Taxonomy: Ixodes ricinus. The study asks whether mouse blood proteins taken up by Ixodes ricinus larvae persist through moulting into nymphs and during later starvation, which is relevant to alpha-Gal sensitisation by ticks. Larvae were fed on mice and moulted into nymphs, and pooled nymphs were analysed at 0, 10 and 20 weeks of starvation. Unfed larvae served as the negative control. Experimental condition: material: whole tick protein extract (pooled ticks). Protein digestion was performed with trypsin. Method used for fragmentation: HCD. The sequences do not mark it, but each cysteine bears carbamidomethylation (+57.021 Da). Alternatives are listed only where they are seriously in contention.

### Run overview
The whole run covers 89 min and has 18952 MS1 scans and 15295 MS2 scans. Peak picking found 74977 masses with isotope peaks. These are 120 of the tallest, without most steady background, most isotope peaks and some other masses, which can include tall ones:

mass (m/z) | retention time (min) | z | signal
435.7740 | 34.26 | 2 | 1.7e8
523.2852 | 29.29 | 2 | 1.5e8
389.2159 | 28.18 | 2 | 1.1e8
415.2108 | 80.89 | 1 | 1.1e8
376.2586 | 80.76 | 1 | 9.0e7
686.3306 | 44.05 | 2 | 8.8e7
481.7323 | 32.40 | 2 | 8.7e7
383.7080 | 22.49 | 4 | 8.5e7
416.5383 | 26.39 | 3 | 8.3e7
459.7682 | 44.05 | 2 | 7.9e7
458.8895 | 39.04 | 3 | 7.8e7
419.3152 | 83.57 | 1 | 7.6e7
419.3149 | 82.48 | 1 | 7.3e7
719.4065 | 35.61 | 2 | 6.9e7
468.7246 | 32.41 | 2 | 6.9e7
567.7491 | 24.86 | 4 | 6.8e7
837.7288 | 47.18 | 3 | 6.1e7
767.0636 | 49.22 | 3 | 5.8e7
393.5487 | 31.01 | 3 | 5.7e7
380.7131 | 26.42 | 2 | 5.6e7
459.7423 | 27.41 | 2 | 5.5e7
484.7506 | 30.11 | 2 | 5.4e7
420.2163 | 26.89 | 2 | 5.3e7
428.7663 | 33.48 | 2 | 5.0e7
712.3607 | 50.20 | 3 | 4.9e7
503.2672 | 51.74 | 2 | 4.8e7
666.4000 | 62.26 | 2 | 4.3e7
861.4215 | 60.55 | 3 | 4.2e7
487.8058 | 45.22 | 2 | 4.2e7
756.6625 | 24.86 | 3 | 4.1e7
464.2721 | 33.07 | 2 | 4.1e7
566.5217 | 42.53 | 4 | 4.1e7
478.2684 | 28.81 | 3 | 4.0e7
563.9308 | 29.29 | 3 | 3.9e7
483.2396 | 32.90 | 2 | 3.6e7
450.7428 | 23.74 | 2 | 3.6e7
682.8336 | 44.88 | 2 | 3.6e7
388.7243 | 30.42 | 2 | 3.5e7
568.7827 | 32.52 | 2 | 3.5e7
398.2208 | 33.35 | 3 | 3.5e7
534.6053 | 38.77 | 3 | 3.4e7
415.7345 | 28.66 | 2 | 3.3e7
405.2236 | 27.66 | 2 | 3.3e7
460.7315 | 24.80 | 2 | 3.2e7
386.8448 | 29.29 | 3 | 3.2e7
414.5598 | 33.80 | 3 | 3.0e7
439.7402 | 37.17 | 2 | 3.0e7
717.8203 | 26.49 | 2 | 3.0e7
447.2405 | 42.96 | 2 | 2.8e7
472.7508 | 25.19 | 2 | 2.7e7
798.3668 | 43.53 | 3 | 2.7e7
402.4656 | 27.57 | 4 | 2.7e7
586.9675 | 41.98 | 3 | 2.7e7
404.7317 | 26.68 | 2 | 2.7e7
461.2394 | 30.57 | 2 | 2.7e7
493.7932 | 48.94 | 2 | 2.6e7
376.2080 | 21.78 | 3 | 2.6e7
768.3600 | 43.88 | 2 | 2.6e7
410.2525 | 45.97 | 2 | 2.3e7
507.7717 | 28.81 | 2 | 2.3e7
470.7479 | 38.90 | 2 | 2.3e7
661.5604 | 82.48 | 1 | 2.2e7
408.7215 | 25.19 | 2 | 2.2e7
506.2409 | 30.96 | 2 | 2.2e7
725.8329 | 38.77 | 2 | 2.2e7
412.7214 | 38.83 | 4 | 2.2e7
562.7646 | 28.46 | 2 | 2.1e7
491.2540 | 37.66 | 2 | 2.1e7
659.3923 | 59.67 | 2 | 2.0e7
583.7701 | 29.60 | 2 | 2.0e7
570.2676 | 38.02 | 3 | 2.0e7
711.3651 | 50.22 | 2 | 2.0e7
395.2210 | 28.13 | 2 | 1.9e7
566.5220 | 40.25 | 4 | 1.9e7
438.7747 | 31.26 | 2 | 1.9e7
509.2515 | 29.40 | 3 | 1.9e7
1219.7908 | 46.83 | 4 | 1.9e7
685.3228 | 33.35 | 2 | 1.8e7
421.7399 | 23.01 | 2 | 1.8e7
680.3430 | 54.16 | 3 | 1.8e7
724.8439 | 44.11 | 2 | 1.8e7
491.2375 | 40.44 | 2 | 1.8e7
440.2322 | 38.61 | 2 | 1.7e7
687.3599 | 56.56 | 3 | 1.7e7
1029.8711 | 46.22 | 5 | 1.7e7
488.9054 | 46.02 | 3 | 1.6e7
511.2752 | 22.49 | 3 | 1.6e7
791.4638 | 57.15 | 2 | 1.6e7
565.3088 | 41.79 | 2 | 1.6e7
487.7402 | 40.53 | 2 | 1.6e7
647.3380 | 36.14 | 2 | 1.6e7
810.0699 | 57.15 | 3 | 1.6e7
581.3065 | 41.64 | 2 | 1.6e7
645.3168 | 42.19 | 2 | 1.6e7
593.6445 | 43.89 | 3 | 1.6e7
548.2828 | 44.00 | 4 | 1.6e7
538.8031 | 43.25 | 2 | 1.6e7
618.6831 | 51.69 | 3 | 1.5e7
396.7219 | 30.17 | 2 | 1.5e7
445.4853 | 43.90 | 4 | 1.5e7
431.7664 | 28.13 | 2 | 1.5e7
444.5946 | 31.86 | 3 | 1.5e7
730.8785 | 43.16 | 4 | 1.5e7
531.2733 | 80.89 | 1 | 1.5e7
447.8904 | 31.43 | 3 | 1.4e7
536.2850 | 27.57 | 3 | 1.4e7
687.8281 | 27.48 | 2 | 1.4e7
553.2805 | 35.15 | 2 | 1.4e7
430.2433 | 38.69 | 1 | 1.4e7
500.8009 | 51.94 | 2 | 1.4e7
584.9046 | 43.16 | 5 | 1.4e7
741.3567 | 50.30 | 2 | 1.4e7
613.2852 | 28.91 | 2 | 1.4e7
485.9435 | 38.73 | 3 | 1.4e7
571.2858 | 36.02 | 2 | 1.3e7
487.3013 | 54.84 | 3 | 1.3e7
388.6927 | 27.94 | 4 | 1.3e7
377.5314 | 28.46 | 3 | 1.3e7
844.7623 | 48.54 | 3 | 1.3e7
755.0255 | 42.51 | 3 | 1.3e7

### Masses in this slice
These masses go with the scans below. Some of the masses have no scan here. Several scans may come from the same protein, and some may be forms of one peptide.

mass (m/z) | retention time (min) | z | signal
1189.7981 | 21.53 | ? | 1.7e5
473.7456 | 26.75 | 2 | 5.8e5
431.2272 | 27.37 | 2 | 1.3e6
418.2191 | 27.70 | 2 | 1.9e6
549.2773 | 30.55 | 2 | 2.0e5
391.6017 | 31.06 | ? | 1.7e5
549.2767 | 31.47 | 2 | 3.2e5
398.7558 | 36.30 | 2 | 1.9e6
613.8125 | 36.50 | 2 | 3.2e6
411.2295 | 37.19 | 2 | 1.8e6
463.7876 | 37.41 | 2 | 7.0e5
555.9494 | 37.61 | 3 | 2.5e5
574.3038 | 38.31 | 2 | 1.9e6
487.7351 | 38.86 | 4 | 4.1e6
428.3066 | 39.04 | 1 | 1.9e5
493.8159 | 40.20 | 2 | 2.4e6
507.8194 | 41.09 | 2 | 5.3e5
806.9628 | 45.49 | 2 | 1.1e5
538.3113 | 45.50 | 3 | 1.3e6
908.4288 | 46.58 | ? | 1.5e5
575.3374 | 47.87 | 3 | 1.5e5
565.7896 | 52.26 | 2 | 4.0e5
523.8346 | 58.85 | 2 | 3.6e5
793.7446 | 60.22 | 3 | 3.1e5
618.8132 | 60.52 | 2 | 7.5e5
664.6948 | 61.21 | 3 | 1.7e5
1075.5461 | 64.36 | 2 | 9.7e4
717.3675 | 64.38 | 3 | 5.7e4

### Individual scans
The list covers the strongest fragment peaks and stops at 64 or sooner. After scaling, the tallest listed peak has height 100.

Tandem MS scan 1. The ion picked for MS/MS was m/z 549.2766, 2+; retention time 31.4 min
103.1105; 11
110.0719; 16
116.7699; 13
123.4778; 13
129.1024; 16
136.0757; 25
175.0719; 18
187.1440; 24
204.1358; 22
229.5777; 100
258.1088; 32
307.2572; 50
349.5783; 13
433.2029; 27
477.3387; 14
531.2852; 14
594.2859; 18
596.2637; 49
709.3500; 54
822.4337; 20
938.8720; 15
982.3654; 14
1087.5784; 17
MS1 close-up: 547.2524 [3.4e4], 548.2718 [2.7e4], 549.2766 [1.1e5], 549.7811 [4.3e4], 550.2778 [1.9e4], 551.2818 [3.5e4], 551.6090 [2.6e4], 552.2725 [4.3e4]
Ranking:
- SSTLLYNDGK (0.50)
- SSTLIYNDGK (0.50)
The sequence fits with Ile and with Leu.
Fragment annotation under the best match: y2 (204.14), y4 (433.20), y5 (596.26), y6 (709.35), y7 (822.43), b2 (175.07), y1-H2O (129.10), b3-H2O (258.11), imm Y (136.08)

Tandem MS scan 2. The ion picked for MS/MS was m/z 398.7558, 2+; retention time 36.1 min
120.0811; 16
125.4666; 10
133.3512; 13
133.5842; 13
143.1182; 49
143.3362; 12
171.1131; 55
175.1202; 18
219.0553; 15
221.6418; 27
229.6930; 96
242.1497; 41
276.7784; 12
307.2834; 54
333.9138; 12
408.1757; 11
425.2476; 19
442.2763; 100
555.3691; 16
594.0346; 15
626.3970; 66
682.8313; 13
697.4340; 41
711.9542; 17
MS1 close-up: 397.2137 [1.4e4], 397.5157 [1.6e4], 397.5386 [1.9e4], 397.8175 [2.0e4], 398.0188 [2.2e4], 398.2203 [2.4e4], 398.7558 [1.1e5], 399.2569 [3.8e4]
Ranking:
- VAALPGLR (0.99)
Fragment annotation: y1 (175.12), y4 (442.28), y4²⁺ (221.64), y6 (626.40), y7 (697.43), b2 (171.11), b3 (242.15), y4-NH3 (425.25), a2 (143.12)

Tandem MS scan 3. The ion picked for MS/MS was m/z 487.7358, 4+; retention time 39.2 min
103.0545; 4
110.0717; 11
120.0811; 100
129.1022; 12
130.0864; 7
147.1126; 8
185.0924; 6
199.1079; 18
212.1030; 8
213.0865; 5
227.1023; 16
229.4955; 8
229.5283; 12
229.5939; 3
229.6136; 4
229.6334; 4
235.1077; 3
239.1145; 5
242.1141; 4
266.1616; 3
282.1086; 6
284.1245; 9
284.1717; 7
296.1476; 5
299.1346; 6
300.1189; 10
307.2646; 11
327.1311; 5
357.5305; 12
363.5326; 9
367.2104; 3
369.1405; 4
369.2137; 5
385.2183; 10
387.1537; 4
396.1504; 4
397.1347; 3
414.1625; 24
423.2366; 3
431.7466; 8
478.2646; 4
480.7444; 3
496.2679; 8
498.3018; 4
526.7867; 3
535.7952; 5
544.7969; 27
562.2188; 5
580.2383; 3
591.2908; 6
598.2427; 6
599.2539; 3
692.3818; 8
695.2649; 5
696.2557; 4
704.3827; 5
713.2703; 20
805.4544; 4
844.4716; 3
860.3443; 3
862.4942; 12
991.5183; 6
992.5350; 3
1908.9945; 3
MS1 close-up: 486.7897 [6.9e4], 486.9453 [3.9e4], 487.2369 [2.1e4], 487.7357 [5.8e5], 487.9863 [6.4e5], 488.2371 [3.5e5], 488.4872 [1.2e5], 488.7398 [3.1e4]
Ranking: no peptide assigned

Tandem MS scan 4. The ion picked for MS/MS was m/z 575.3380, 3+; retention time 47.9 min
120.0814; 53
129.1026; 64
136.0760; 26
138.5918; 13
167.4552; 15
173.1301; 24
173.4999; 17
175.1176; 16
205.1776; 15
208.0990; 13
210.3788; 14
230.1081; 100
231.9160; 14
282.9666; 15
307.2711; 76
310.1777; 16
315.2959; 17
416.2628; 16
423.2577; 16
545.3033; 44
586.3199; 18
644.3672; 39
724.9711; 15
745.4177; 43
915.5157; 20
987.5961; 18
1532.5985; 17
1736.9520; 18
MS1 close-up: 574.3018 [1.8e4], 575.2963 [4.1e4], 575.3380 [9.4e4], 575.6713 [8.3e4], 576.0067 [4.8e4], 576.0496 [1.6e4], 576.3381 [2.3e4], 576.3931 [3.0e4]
Ranking:
- VKPLEIEGLTVEQLR (0.90)
Fragment annotation: y1 (175.12), y3 (416.26), y4 (545.30), y5 (644.37), y6 (745.42), y8 (915.52)

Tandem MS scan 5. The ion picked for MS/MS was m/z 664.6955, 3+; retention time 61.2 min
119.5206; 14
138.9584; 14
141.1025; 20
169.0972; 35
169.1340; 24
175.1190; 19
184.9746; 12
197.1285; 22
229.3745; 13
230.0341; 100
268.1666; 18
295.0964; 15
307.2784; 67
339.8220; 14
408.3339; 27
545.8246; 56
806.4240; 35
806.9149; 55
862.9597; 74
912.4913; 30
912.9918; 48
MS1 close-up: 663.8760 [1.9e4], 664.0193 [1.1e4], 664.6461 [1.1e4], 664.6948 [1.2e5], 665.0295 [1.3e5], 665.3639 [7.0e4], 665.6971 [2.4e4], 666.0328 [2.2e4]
Ranking:
- APVLGYWDIRGLAEYIR (0.90)
Fragment annotation: y1 (175.12), y9²⁺ (545.82), y13²⁺ (806.42), y14²⁺ (862.96), y15²⁺ (912.49), b2 (169.10), b3 (268.17), a2 (141.10), int PV-CO (169.13), int PV (197.13), y15²⁺ 13C (912.99)

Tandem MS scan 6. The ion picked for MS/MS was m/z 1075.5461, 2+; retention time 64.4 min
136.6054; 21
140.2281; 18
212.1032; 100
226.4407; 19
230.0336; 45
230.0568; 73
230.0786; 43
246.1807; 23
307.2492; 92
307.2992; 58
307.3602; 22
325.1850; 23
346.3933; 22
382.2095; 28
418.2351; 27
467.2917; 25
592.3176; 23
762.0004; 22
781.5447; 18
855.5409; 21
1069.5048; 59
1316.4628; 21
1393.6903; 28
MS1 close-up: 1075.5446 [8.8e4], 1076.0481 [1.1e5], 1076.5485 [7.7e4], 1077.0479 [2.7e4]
Ranking:
- PNLGLDFPNLPYYLDGDVK (0.90)
Fragment annotation: y2 (246.18), y4 (418.24), y9 (1069.50), y12 (1393.69), b2 (212.10), b3 (325.19), b4 (382.21), b6-H2O (592.32)

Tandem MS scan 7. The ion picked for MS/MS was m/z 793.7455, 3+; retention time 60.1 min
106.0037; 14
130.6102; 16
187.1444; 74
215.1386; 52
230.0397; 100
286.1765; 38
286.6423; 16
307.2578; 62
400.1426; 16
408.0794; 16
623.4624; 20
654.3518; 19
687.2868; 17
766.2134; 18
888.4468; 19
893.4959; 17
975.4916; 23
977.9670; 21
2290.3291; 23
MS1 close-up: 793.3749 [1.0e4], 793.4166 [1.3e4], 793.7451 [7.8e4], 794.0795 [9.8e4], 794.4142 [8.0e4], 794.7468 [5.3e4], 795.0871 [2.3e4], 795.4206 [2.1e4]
Ranking:
- TLALLNSYESALQSSFGAELHK (0.60)
Fragment annotation: y6 (654.35), y8 (888.45), y9 (975.49), b2 (215.14), b3 (286.18), a2 (187.14)

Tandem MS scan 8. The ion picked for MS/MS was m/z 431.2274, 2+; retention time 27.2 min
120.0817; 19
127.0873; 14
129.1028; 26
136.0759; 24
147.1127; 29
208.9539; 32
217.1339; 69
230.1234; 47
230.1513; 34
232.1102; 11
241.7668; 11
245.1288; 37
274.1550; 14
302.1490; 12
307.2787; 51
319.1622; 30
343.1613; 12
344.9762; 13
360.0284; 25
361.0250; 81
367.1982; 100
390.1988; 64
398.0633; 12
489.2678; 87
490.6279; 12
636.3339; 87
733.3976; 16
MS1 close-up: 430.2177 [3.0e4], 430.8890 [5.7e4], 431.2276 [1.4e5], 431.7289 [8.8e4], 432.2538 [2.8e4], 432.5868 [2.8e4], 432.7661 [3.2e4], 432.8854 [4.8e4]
Ranking:
- AGPFVAGDK (0.99)
Fragment annotation: y1 (147.11), y3 (319.16), y4 (390.20), y5 (489.27), y6 (636.33), y7²⁺ (367.20), y1-H2O (129.10), int PF-CO (217.13), int PF (245.13), int GPF (302.15), int VAGD (343.16), imm F (120.08)

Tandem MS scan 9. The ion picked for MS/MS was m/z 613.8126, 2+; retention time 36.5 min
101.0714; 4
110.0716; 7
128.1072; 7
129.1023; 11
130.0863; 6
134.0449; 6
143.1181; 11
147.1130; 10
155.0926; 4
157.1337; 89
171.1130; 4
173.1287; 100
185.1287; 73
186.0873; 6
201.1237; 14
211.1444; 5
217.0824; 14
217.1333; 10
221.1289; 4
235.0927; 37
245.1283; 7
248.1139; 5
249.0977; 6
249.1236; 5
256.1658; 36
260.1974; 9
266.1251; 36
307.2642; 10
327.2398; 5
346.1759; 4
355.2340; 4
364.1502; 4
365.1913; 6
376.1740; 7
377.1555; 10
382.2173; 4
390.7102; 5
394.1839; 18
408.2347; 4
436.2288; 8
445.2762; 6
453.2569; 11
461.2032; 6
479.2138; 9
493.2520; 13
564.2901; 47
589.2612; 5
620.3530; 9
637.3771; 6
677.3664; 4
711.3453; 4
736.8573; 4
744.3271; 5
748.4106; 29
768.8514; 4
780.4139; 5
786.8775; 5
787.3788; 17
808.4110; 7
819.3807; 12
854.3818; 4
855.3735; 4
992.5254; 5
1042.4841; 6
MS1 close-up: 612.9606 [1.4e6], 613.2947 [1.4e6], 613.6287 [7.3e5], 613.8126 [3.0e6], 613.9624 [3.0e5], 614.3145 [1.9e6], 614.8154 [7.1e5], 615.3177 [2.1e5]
Ranking:
- ALAVQHQPFTD (0.99)
Fragment annotation: y1 (134.04), y2 (235.09), y4 (479.21), y6 (744.33), b2 (185.13), b3 (256.17), b4 (355.23), b6 (620.35), b7 (748.41), b9 (992.53), y2-H2O (217.08), y3-H2O (364.15), y4-H2O (461.20), y5-H2O (589.26), y7-H2O (854.38), a2 (157.13), a4 (327.24), int AV-CO (143.12), int AV (171.11), int PF-CO (217.13), int FT-CO (221.13), int PF (245.13), int FT (249.12), int QH (266.13), int PFT (346.18), int VQH (365.19), int QHQ (394.18), int AVQH (436.23), int VQHQ (493.25), imm Q (101.07), imm H (110.07)

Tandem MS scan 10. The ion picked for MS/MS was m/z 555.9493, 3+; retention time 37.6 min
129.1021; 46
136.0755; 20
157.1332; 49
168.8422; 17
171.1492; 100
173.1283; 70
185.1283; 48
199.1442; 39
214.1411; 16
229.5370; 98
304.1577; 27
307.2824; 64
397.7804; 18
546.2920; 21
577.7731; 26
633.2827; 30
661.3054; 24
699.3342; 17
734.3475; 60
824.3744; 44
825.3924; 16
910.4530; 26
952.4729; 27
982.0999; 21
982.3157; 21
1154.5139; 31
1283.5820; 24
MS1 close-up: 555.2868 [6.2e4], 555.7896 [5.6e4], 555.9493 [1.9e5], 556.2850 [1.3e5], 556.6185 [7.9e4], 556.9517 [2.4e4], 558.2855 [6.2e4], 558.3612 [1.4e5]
Ranking:
- VVALESDKYDLEER (0.99)
Fragment annotation: y2 (304.16), y4 (546.29), y5 (661.31), y6 (824.37), y7 (952.47), y9 (1154.51), y9²⁺ (577.77), y10 (1283.58), y12²⁺ (734.35), b2 (199.14), y10-H2O²⁺ (633.28), a2 (171.15), int AL-CO (157.13), int AL (185.13), imm Y (136.08)

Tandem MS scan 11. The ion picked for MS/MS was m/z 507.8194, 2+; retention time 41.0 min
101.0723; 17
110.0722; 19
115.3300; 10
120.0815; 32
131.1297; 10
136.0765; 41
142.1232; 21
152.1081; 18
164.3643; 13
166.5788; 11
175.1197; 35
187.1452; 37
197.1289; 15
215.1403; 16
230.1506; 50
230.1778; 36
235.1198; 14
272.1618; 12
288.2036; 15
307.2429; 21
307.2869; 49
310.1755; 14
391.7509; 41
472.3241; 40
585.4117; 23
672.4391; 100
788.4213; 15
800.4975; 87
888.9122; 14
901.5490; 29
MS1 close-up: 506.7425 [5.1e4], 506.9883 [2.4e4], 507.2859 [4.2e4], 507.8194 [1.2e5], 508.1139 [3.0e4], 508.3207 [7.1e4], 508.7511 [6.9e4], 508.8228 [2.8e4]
Ranking:
- LTQSLAILR (0.98)
Fragment annotation: y1 (175.12), y2 (288.20), y4 (472.32), y5 (585.41), y6 (672.44), y7 (800.50), y8 (901.55), b2 (215.14), y7-H2O²⁺ (391.75), b2-H2O (197.13), a2 (187.15), int SLA (272.16), imm Q (101.07)

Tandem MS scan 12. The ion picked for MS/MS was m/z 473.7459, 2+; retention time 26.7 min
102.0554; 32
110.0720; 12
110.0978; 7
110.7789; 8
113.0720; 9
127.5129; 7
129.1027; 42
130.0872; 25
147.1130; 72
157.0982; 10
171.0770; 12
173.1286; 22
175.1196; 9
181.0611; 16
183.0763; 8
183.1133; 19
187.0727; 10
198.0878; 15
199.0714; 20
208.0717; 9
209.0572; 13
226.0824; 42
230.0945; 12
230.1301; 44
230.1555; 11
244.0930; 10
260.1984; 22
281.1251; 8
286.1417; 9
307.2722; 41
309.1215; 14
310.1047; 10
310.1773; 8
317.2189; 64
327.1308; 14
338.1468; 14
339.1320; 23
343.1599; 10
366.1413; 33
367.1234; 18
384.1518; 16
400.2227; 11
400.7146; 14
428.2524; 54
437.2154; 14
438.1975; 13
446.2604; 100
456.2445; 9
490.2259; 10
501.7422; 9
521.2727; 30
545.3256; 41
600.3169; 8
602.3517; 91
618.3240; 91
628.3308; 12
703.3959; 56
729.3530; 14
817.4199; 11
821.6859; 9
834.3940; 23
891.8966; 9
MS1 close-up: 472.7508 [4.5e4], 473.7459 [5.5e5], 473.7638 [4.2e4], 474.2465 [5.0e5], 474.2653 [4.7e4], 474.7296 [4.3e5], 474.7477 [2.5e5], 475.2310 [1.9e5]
Ranking:
- ENTGVEGLK (0.99)
Fragment annotation: y1 (147.11), y2 (260.20), y3 (317.22), y4 (446.26), y5 (545.33), y6 (602.35), y7 (703.40), b2 (244.09), y1-H2O (129.10), y1-NH3 (130.09), y4-H2O (428.25), y8-H2O²⁺ (400.22), y8-NH3²⁺ (400.71), b2-H2O (226.08), b3-H2O (327.13), b4-H2O (384.15), a1 (102.06), int GV (157.10), int EG (187.07), int GVE (286.14), int GVEG (343.16)

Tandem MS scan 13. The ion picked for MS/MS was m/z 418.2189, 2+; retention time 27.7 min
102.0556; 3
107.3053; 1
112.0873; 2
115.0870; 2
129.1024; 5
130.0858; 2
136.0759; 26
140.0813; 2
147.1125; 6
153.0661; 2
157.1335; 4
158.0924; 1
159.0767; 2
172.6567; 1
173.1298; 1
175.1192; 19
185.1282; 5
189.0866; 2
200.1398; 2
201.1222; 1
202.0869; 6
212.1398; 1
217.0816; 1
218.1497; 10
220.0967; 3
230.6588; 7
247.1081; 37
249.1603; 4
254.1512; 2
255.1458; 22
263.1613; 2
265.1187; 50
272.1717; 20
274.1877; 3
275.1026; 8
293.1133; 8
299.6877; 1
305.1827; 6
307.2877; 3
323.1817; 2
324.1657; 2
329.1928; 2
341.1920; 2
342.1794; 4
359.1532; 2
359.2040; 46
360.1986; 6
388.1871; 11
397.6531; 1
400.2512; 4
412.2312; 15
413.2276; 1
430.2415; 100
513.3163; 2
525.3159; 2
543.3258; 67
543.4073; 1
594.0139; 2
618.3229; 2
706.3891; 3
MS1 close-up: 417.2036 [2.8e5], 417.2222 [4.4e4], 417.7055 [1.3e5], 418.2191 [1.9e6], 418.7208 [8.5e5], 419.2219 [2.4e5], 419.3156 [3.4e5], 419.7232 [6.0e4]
Ranking:
- EYLASPR (0.99)
Fragment annotation: y1 (175.12), y2 (272.17), y3 (359.20), y4 (430.24), y5 (543.33), y6 (706.39), b2 (293.11), y1-NH3 (158.09), y2-NH3 (255.15), y3-H2O (341.19), y3-NH3 (342.18), y4-H2O (412.23), y5-H2O (525.32), y5-H2O²⁺ (263.16), b2-H2O (275.10), b3-H2O (388.19), a1 (102.06), a2 (265.12), int LA-CO (157.13), int AS (159.08), int LA (185.13), imm R-NH3 (112.09), imm Y (136.08)

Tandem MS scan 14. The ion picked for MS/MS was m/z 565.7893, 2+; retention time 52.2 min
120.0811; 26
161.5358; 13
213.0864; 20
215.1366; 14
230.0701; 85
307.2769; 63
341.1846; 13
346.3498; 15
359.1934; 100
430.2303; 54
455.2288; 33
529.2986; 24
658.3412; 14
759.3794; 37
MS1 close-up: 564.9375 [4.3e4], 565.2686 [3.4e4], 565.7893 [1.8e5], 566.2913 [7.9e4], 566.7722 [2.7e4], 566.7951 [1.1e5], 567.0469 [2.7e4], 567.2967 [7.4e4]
Ranking:
- (-17.03)-QFLTEVAPDK (0.99)
Fragment annotation: y3 (359.19), y4 (430.23), y5 (529.30), y6 (658.34), y3-H2O (341.18), b4-H2O (455.23), int PD (213.09), imm F (120.08)

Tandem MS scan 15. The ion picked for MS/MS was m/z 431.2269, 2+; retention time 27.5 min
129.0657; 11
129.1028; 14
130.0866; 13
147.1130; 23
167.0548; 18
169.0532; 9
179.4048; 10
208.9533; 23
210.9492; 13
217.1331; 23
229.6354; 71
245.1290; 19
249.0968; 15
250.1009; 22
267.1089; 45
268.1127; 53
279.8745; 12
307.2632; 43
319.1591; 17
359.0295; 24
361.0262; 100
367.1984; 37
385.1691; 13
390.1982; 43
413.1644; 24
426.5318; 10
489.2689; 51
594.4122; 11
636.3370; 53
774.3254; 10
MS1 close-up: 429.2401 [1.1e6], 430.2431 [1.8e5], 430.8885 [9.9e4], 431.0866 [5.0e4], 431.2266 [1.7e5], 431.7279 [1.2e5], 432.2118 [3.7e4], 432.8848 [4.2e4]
The same precursor as scan 8 and at about the same time. Recurring here: scan 8's y1, y3, y4, y5, y6 and y7²⁺.
Ranking:
- AGPFVAGDK (0.99)
Fragment annotation: y1 (147.11), y3 (319.16), y4 (390.20), y5 (489.27), y6 (636.34), y7²⁺ (367.20), b2 (129.07), y1-H2O (129.10), y1-NH3 (130.09)

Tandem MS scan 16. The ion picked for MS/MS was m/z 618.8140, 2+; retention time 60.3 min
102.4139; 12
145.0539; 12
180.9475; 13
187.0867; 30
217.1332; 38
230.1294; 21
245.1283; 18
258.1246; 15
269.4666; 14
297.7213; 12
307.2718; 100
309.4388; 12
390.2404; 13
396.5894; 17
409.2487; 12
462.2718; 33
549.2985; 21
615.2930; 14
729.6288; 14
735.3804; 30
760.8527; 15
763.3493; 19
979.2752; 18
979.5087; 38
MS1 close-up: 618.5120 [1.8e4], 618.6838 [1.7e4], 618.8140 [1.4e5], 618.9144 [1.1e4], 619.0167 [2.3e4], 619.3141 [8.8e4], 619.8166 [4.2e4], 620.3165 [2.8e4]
Ranking:
- AWPFWSPFAK (0.90)
Fragment annotation: y4 (462.27), y5 (549.30), y6 (735.38), y8 (979.51), b2 (258.12), a2 (230.13), int PFWSP (615.29)

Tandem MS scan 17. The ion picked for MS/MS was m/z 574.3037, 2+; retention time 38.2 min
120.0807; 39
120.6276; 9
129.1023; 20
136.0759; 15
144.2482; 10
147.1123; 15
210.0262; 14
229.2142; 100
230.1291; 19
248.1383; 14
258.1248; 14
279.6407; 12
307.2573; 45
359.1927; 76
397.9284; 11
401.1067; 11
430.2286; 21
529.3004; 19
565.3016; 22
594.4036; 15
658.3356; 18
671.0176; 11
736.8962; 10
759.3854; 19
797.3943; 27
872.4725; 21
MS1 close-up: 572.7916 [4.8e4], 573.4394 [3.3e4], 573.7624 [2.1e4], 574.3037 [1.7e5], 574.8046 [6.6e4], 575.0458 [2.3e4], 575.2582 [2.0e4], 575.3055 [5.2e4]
Compared with scan 14, this peptide measures about 17.03 Da heavier. Recurring here: that scan's y3, y4, y5 and y6.
Ranking:
- QFLTEVAPDK (0.99)
Fragment annotation: y1 (147.11), y3 (359.19), y4 (430.23), y5 (529.30), y6 (658.34), y7 (759.39), y8 (872.47), y1-H2O (129.10), b2-H2O (258.12), a2 (248.14), parent-H2O²⁺ (565.30), imm F (120.08)

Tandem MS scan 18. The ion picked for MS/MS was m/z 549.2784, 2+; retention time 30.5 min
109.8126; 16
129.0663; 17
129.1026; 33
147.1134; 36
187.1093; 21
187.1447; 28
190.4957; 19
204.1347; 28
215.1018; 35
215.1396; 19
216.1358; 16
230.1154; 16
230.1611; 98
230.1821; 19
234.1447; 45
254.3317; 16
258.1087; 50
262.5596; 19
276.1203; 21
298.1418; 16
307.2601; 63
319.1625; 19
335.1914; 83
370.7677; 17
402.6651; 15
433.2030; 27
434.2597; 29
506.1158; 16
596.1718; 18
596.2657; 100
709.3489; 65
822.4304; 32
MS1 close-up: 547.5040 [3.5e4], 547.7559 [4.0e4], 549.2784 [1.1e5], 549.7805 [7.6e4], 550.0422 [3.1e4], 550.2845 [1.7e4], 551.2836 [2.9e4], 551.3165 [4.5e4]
Ranking:
- SSTLLYNDGK (0.50)
- SSTLIYNDGK (0.50)
The sequence fits with Ile and with Leu.
Fragment annotation under the best match: y1 (147.11), y2 (204.13), y3 (319.16), y4 (433.20), y5 (596.27), y6 (709.35), y7 (822.43), b3 (276.12), y1-H2O (129.10), y2-NH3 (187.11), b3-H2O (258.11)

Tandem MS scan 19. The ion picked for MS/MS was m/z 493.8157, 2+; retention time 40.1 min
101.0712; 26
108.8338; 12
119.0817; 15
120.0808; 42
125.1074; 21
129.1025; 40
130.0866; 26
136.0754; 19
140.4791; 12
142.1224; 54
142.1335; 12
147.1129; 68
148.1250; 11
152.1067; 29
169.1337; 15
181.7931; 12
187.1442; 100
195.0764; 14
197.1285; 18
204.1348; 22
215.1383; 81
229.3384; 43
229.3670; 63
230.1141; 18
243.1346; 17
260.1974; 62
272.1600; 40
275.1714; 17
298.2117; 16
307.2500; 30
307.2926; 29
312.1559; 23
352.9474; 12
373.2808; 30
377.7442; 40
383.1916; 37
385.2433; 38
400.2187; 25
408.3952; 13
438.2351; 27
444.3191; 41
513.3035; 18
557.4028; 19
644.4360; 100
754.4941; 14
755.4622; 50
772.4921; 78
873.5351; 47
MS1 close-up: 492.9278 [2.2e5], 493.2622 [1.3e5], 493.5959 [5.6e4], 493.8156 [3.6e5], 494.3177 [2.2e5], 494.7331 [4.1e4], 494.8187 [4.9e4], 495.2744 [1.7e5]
Ranking:
- LTQSLAILK (0.99)
Fragment annotation: y1 (147.11), y2 (260.20), y3 (373.28), y4 (444.32), y5 (557.40), y6 (644.44), y7 (772.49), y8 (873.54), b2 (215.14), y1-H2O (129.10), y1-NH3 (130.09), y7-NH3 (755.46), y7-H2O²⁺ (377.74), b2-H2O (197.13), a2 (187.14), int TQ (230.11), int SLA (272.16), int LAI (298.21), int SLAI (385.24), int QSLA (400.22), imm Q (101.07)

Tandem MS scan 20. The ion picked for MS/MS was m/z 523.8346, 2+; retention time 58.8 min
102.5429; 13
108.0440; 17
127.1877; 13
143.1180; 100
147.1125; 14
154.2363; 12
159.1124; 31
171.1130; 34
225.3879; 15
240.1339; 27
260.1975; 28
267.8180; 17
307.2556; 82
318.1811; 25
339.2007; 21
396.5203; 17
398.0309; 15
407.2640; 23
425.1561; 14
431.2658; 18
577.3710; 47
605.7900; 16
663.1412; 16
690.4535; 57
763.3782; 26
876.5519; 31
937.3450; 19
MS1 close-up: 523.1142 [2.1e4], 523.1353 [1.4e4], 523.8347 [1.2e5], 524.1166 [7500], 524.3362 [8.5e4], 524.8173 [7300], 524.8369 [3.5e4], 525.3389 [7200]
Ranking:
- GLSVIGIFLK (0.99)
Fragment annotation: y1 (147.11), y2 (260.20), y3 (407.26), y5 (577.37), y6 (690.45), y8 (876.55), b2 (171.11), b3-H2O (240.13), b4-H2O (339.20), a2 (143.12), int GIF (318.18), int IGIF (431.27)

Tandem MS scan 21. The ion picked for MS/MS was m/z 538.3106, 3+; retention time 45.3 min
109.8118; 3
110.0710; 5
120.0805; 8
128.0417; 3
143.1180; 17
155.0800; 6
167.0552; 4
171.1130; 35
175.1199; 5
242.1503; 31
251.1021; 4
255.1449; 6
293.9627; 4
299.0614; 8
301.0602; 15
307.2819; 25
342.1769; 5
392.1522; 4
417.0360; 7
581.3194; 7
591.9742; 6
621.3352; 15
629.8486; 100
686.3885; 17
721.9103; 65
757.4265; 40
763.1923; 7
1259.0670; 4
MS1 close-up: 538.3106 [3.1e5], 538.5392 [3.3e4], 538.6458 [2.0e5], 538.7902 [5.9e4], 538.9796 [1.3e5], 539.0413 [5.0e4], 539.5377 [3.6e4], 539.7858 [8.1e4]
Relative to scan 2, the neutral mass is about 816.41 Da heavier. The peaks in common include scan 2's b2, b3 and y1. Moved by the same mass, divided by the ion's charge: that scan's y4²⁺ to 629.85 (y11²⁺ here).
Ranking:
- VAALPGLREYLASPR (0.90)
Fragment annotation: y1 (175.12), y10²⁺ (581.32), y11²⁺ (629.85), y12²⁺ (686.39), y13²⁺ (721.91), y14²⁺ (757.43), b2 (171.11), b3 (242.15), y2-NH3 (255.14), y3-NH3 (342.18), y11-NH3²⁺ (621.34), a2 (143.12), int PG (155.08)

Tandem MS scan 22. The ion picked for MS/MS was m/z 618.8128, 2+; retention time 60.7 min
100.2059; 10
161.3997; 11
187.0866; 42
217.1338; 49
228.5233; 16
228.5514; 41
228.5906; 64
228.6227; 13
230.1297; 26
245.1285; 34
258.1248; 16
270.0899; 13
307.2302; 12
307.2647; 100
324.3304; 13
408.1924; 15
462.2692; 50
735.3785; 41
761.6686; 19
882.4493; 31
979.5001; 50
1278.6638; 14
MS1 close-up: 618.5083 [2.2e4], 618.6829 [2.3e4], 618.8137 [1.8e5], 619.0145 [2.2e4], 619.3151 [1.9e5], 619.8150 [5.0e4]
Same precursor as scan 16 and at about the same time. Recurring here: scan 16's b2, y4, y6 and y8.
Ranking:
- AWPFWSPFAK (0.90)
Fragment annotation: y4 (462.27), y6 (735.38), y7 (882.45), y8 (979.50), b2 (258.12), a2 (230.13)

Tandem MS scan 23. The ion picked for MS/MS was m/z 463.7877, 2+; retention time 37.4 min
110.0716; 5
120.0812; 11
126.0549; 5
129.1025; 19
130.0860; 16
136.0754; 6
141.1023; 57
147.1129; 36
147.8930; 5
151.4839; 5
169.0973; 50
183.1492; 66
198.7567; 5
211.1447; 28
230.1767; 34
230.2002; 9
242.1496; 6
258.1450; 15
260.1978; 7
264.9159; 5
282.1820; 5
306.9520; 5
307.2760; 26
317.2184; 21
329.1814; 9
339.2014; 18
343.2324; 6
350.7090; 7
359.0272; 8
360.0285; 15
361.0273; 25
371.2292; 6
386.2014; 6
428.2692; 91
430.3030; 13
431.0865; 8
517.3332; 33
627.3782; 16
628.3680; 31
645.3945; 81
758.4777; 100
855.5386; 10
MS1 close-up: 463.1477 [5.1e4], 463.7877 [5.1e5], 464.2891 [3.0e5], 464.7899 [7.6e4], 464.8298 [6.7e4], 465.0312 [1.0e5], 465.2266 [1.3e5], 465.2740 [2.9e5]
Ranking:
- APLQSLGIK (0.99)
Fragment annotation: y1 (147.11), y2 (260.20), y3 (317.22), y4 (430.30), y5 (517.33), y6 (645.39), y7 (758.48), y8 (855.54), y8²⁺ (428.27), b2 (169.10), b3 (282.18), y1-H2O (129.10), y1-NH3 (130.09), y6-H2O (627.38), y6-NH3 (628.37), y7-NH3²⁺ (371.23), a2 (141.10), int PL-CO (183.15), int PL (211.14), int LQ (242.15), int SLG (258.15), int LQS (329.18), int PLQ (339.20), int QSLG (386.20)

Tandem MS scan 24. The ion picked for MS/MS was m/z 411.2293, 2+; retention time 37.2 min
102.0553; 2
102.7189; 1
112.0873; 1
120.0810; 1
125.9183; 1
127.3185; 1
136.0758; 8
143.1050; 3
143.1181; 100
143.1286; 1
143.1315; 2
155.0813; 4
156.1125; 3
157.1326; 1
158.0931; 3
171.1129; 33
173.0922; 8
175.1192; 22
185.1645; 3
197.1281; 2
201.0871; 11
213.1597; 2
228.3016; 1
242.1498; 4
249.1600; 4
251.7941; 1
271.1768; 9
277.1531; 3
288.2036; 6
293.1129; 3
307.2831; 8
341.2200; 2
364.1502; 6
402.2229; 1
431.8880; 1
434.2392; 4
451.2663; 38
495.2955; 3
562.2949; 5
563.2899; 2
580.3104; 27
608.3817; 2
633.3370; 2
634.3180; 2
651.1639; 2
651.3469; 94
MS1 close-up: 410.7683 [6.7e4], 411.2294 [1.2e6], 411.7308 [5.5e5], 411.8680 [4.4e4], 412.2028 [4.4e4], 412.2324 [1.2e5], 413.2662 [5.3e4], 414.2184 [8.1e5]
Ranking:
- GLAEYIR (0.99)
Fragment annotation: y1 (175.12), y2 (288.20), y3 (451.27), y4 (580.31), y5 (651.35), b2 (171.11), b3 (242.15), y1-NH3 (158.09), y2-NH3 (271.18), y3-NH3 (434.24), y4-H2O (562.29), y5-H2O (633.34), y5-NH3 (634.32), a2 (143.12), parent-H2O²⁺ (402.22), int AE-CO (173.09), int AE (201.09), int YI-CO (249.16), int YI (277.15), int EY (293.11), int AEY (364.15), imm E (102.06), imm R-NH3 (112.09), imm Y (136.08)

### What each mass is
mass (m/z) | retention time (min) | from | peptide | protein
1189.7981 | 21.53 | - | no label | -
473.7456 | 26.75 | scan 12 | ENTGVEGLK | Iripin-2 (Q06B74)
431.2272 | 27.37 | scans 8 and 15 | AGPFVAGDK | glutathione transferase (A0A147BI33)
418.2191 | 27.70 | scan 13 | EYLASPR | glutathione transferase (A0A147BI33)
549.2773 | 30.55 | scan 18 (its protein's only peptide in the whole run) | SSTLLYNDGK (I or L uncertain) | Putative ca2+-binding protein regucalcin/smp30 (A0A131XZX2) (rests on one peptide)
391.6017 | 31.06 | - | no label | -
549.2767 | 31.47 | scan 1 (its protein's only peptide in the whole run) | SSTLLYNDGK (I or L uncertain) | Putative ca2+-binding protein regucalcin/smp30 (A0A131XZX2) (rests on one peptide)
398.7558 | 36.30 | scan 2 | VAALPGLR | glutathione transferase (A0A147BI33)
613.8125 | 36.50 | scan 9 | ALAVQHQPFTD | glutathione transferase (A0A147BI33)
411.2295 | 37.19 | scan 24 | GLAEYIR | glutathione transferase (A0A147BI33)
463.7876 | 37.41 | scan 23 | APLQSLGIK | Iripin-2 (Q06B74)
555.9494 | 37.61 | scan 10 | VVALESDKYDLEER | Putative upheld (V5HYT0)
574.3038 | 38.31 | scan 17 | QFLTEVAPDK | glutathione transferase (A0A147BI33)
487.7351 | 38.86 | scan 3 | no label | -
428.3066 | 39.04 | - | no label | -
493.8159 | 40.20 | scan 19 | LTQSLAILK | glutathione transferase (A0A147BI33)
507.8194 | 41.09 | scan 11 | LTQSLAILR | a variant or close relative of glutathione transferase (A0A147BI33)
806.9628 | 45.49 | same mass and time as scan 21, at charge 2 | VAALPGLREYLASPR | glutathione transferase (A0A147BI33)
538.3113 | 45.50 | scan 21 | VAALPGLREYLASPR | glutathione transferase (A0A147BI33)
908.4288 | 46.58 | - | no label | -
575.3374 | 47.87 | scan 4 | VKPLEIEGLTVEQLR | Putative upheld (V5HYT0)
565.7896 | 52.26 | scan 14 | (-17.03)-QFLTEVAPDK | glutathione transferase (A0A147BI33)
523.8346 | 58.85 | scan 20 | GLSVIGIFLK | Carbonic anhydrase (A0A0K8RPV8)
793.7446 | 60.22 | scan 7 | TLALLNSYESALQSSFGAELHK (uncertain) | Iripin-2 (Q06B74), if the peptide is right
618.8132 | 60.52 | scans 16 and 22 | AWPFWSPFAK | glutathione transferase (A0A147BI33)
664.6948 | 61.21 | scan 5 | APVLGYWDIRGLAEYIR | glutathione transferase (A0A147BI33)
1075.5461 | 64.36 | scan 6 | PNLGLDFPNLPYYLDGDVK | glutathione transferase (A0A147BI33)
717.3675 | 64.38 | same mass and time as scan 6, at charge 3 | PNLGLDFPNLPYYLDGDVK | glutathione transferase (A0A147BI33)

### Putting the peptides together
- Scans 2, 5, 6, 8, 9, 11, 13, 14, 15, 16, 17, 19, 21, 22 and 24: 12 peptides of glutathione transferase (A0A147BI33) or of its close relatives.
- Scans 4 and 10: 2 peptides of Putative upheld (V5HYT0). These scans cover residues 169-183 and 193-206 of its 456 residues.
- Scans 12 and 23: 2 peptides of Iripin-2 (Q06B74). These scans cover residues 260-268 and 305-313 of its 397 residues. Scan 7 may belong here too.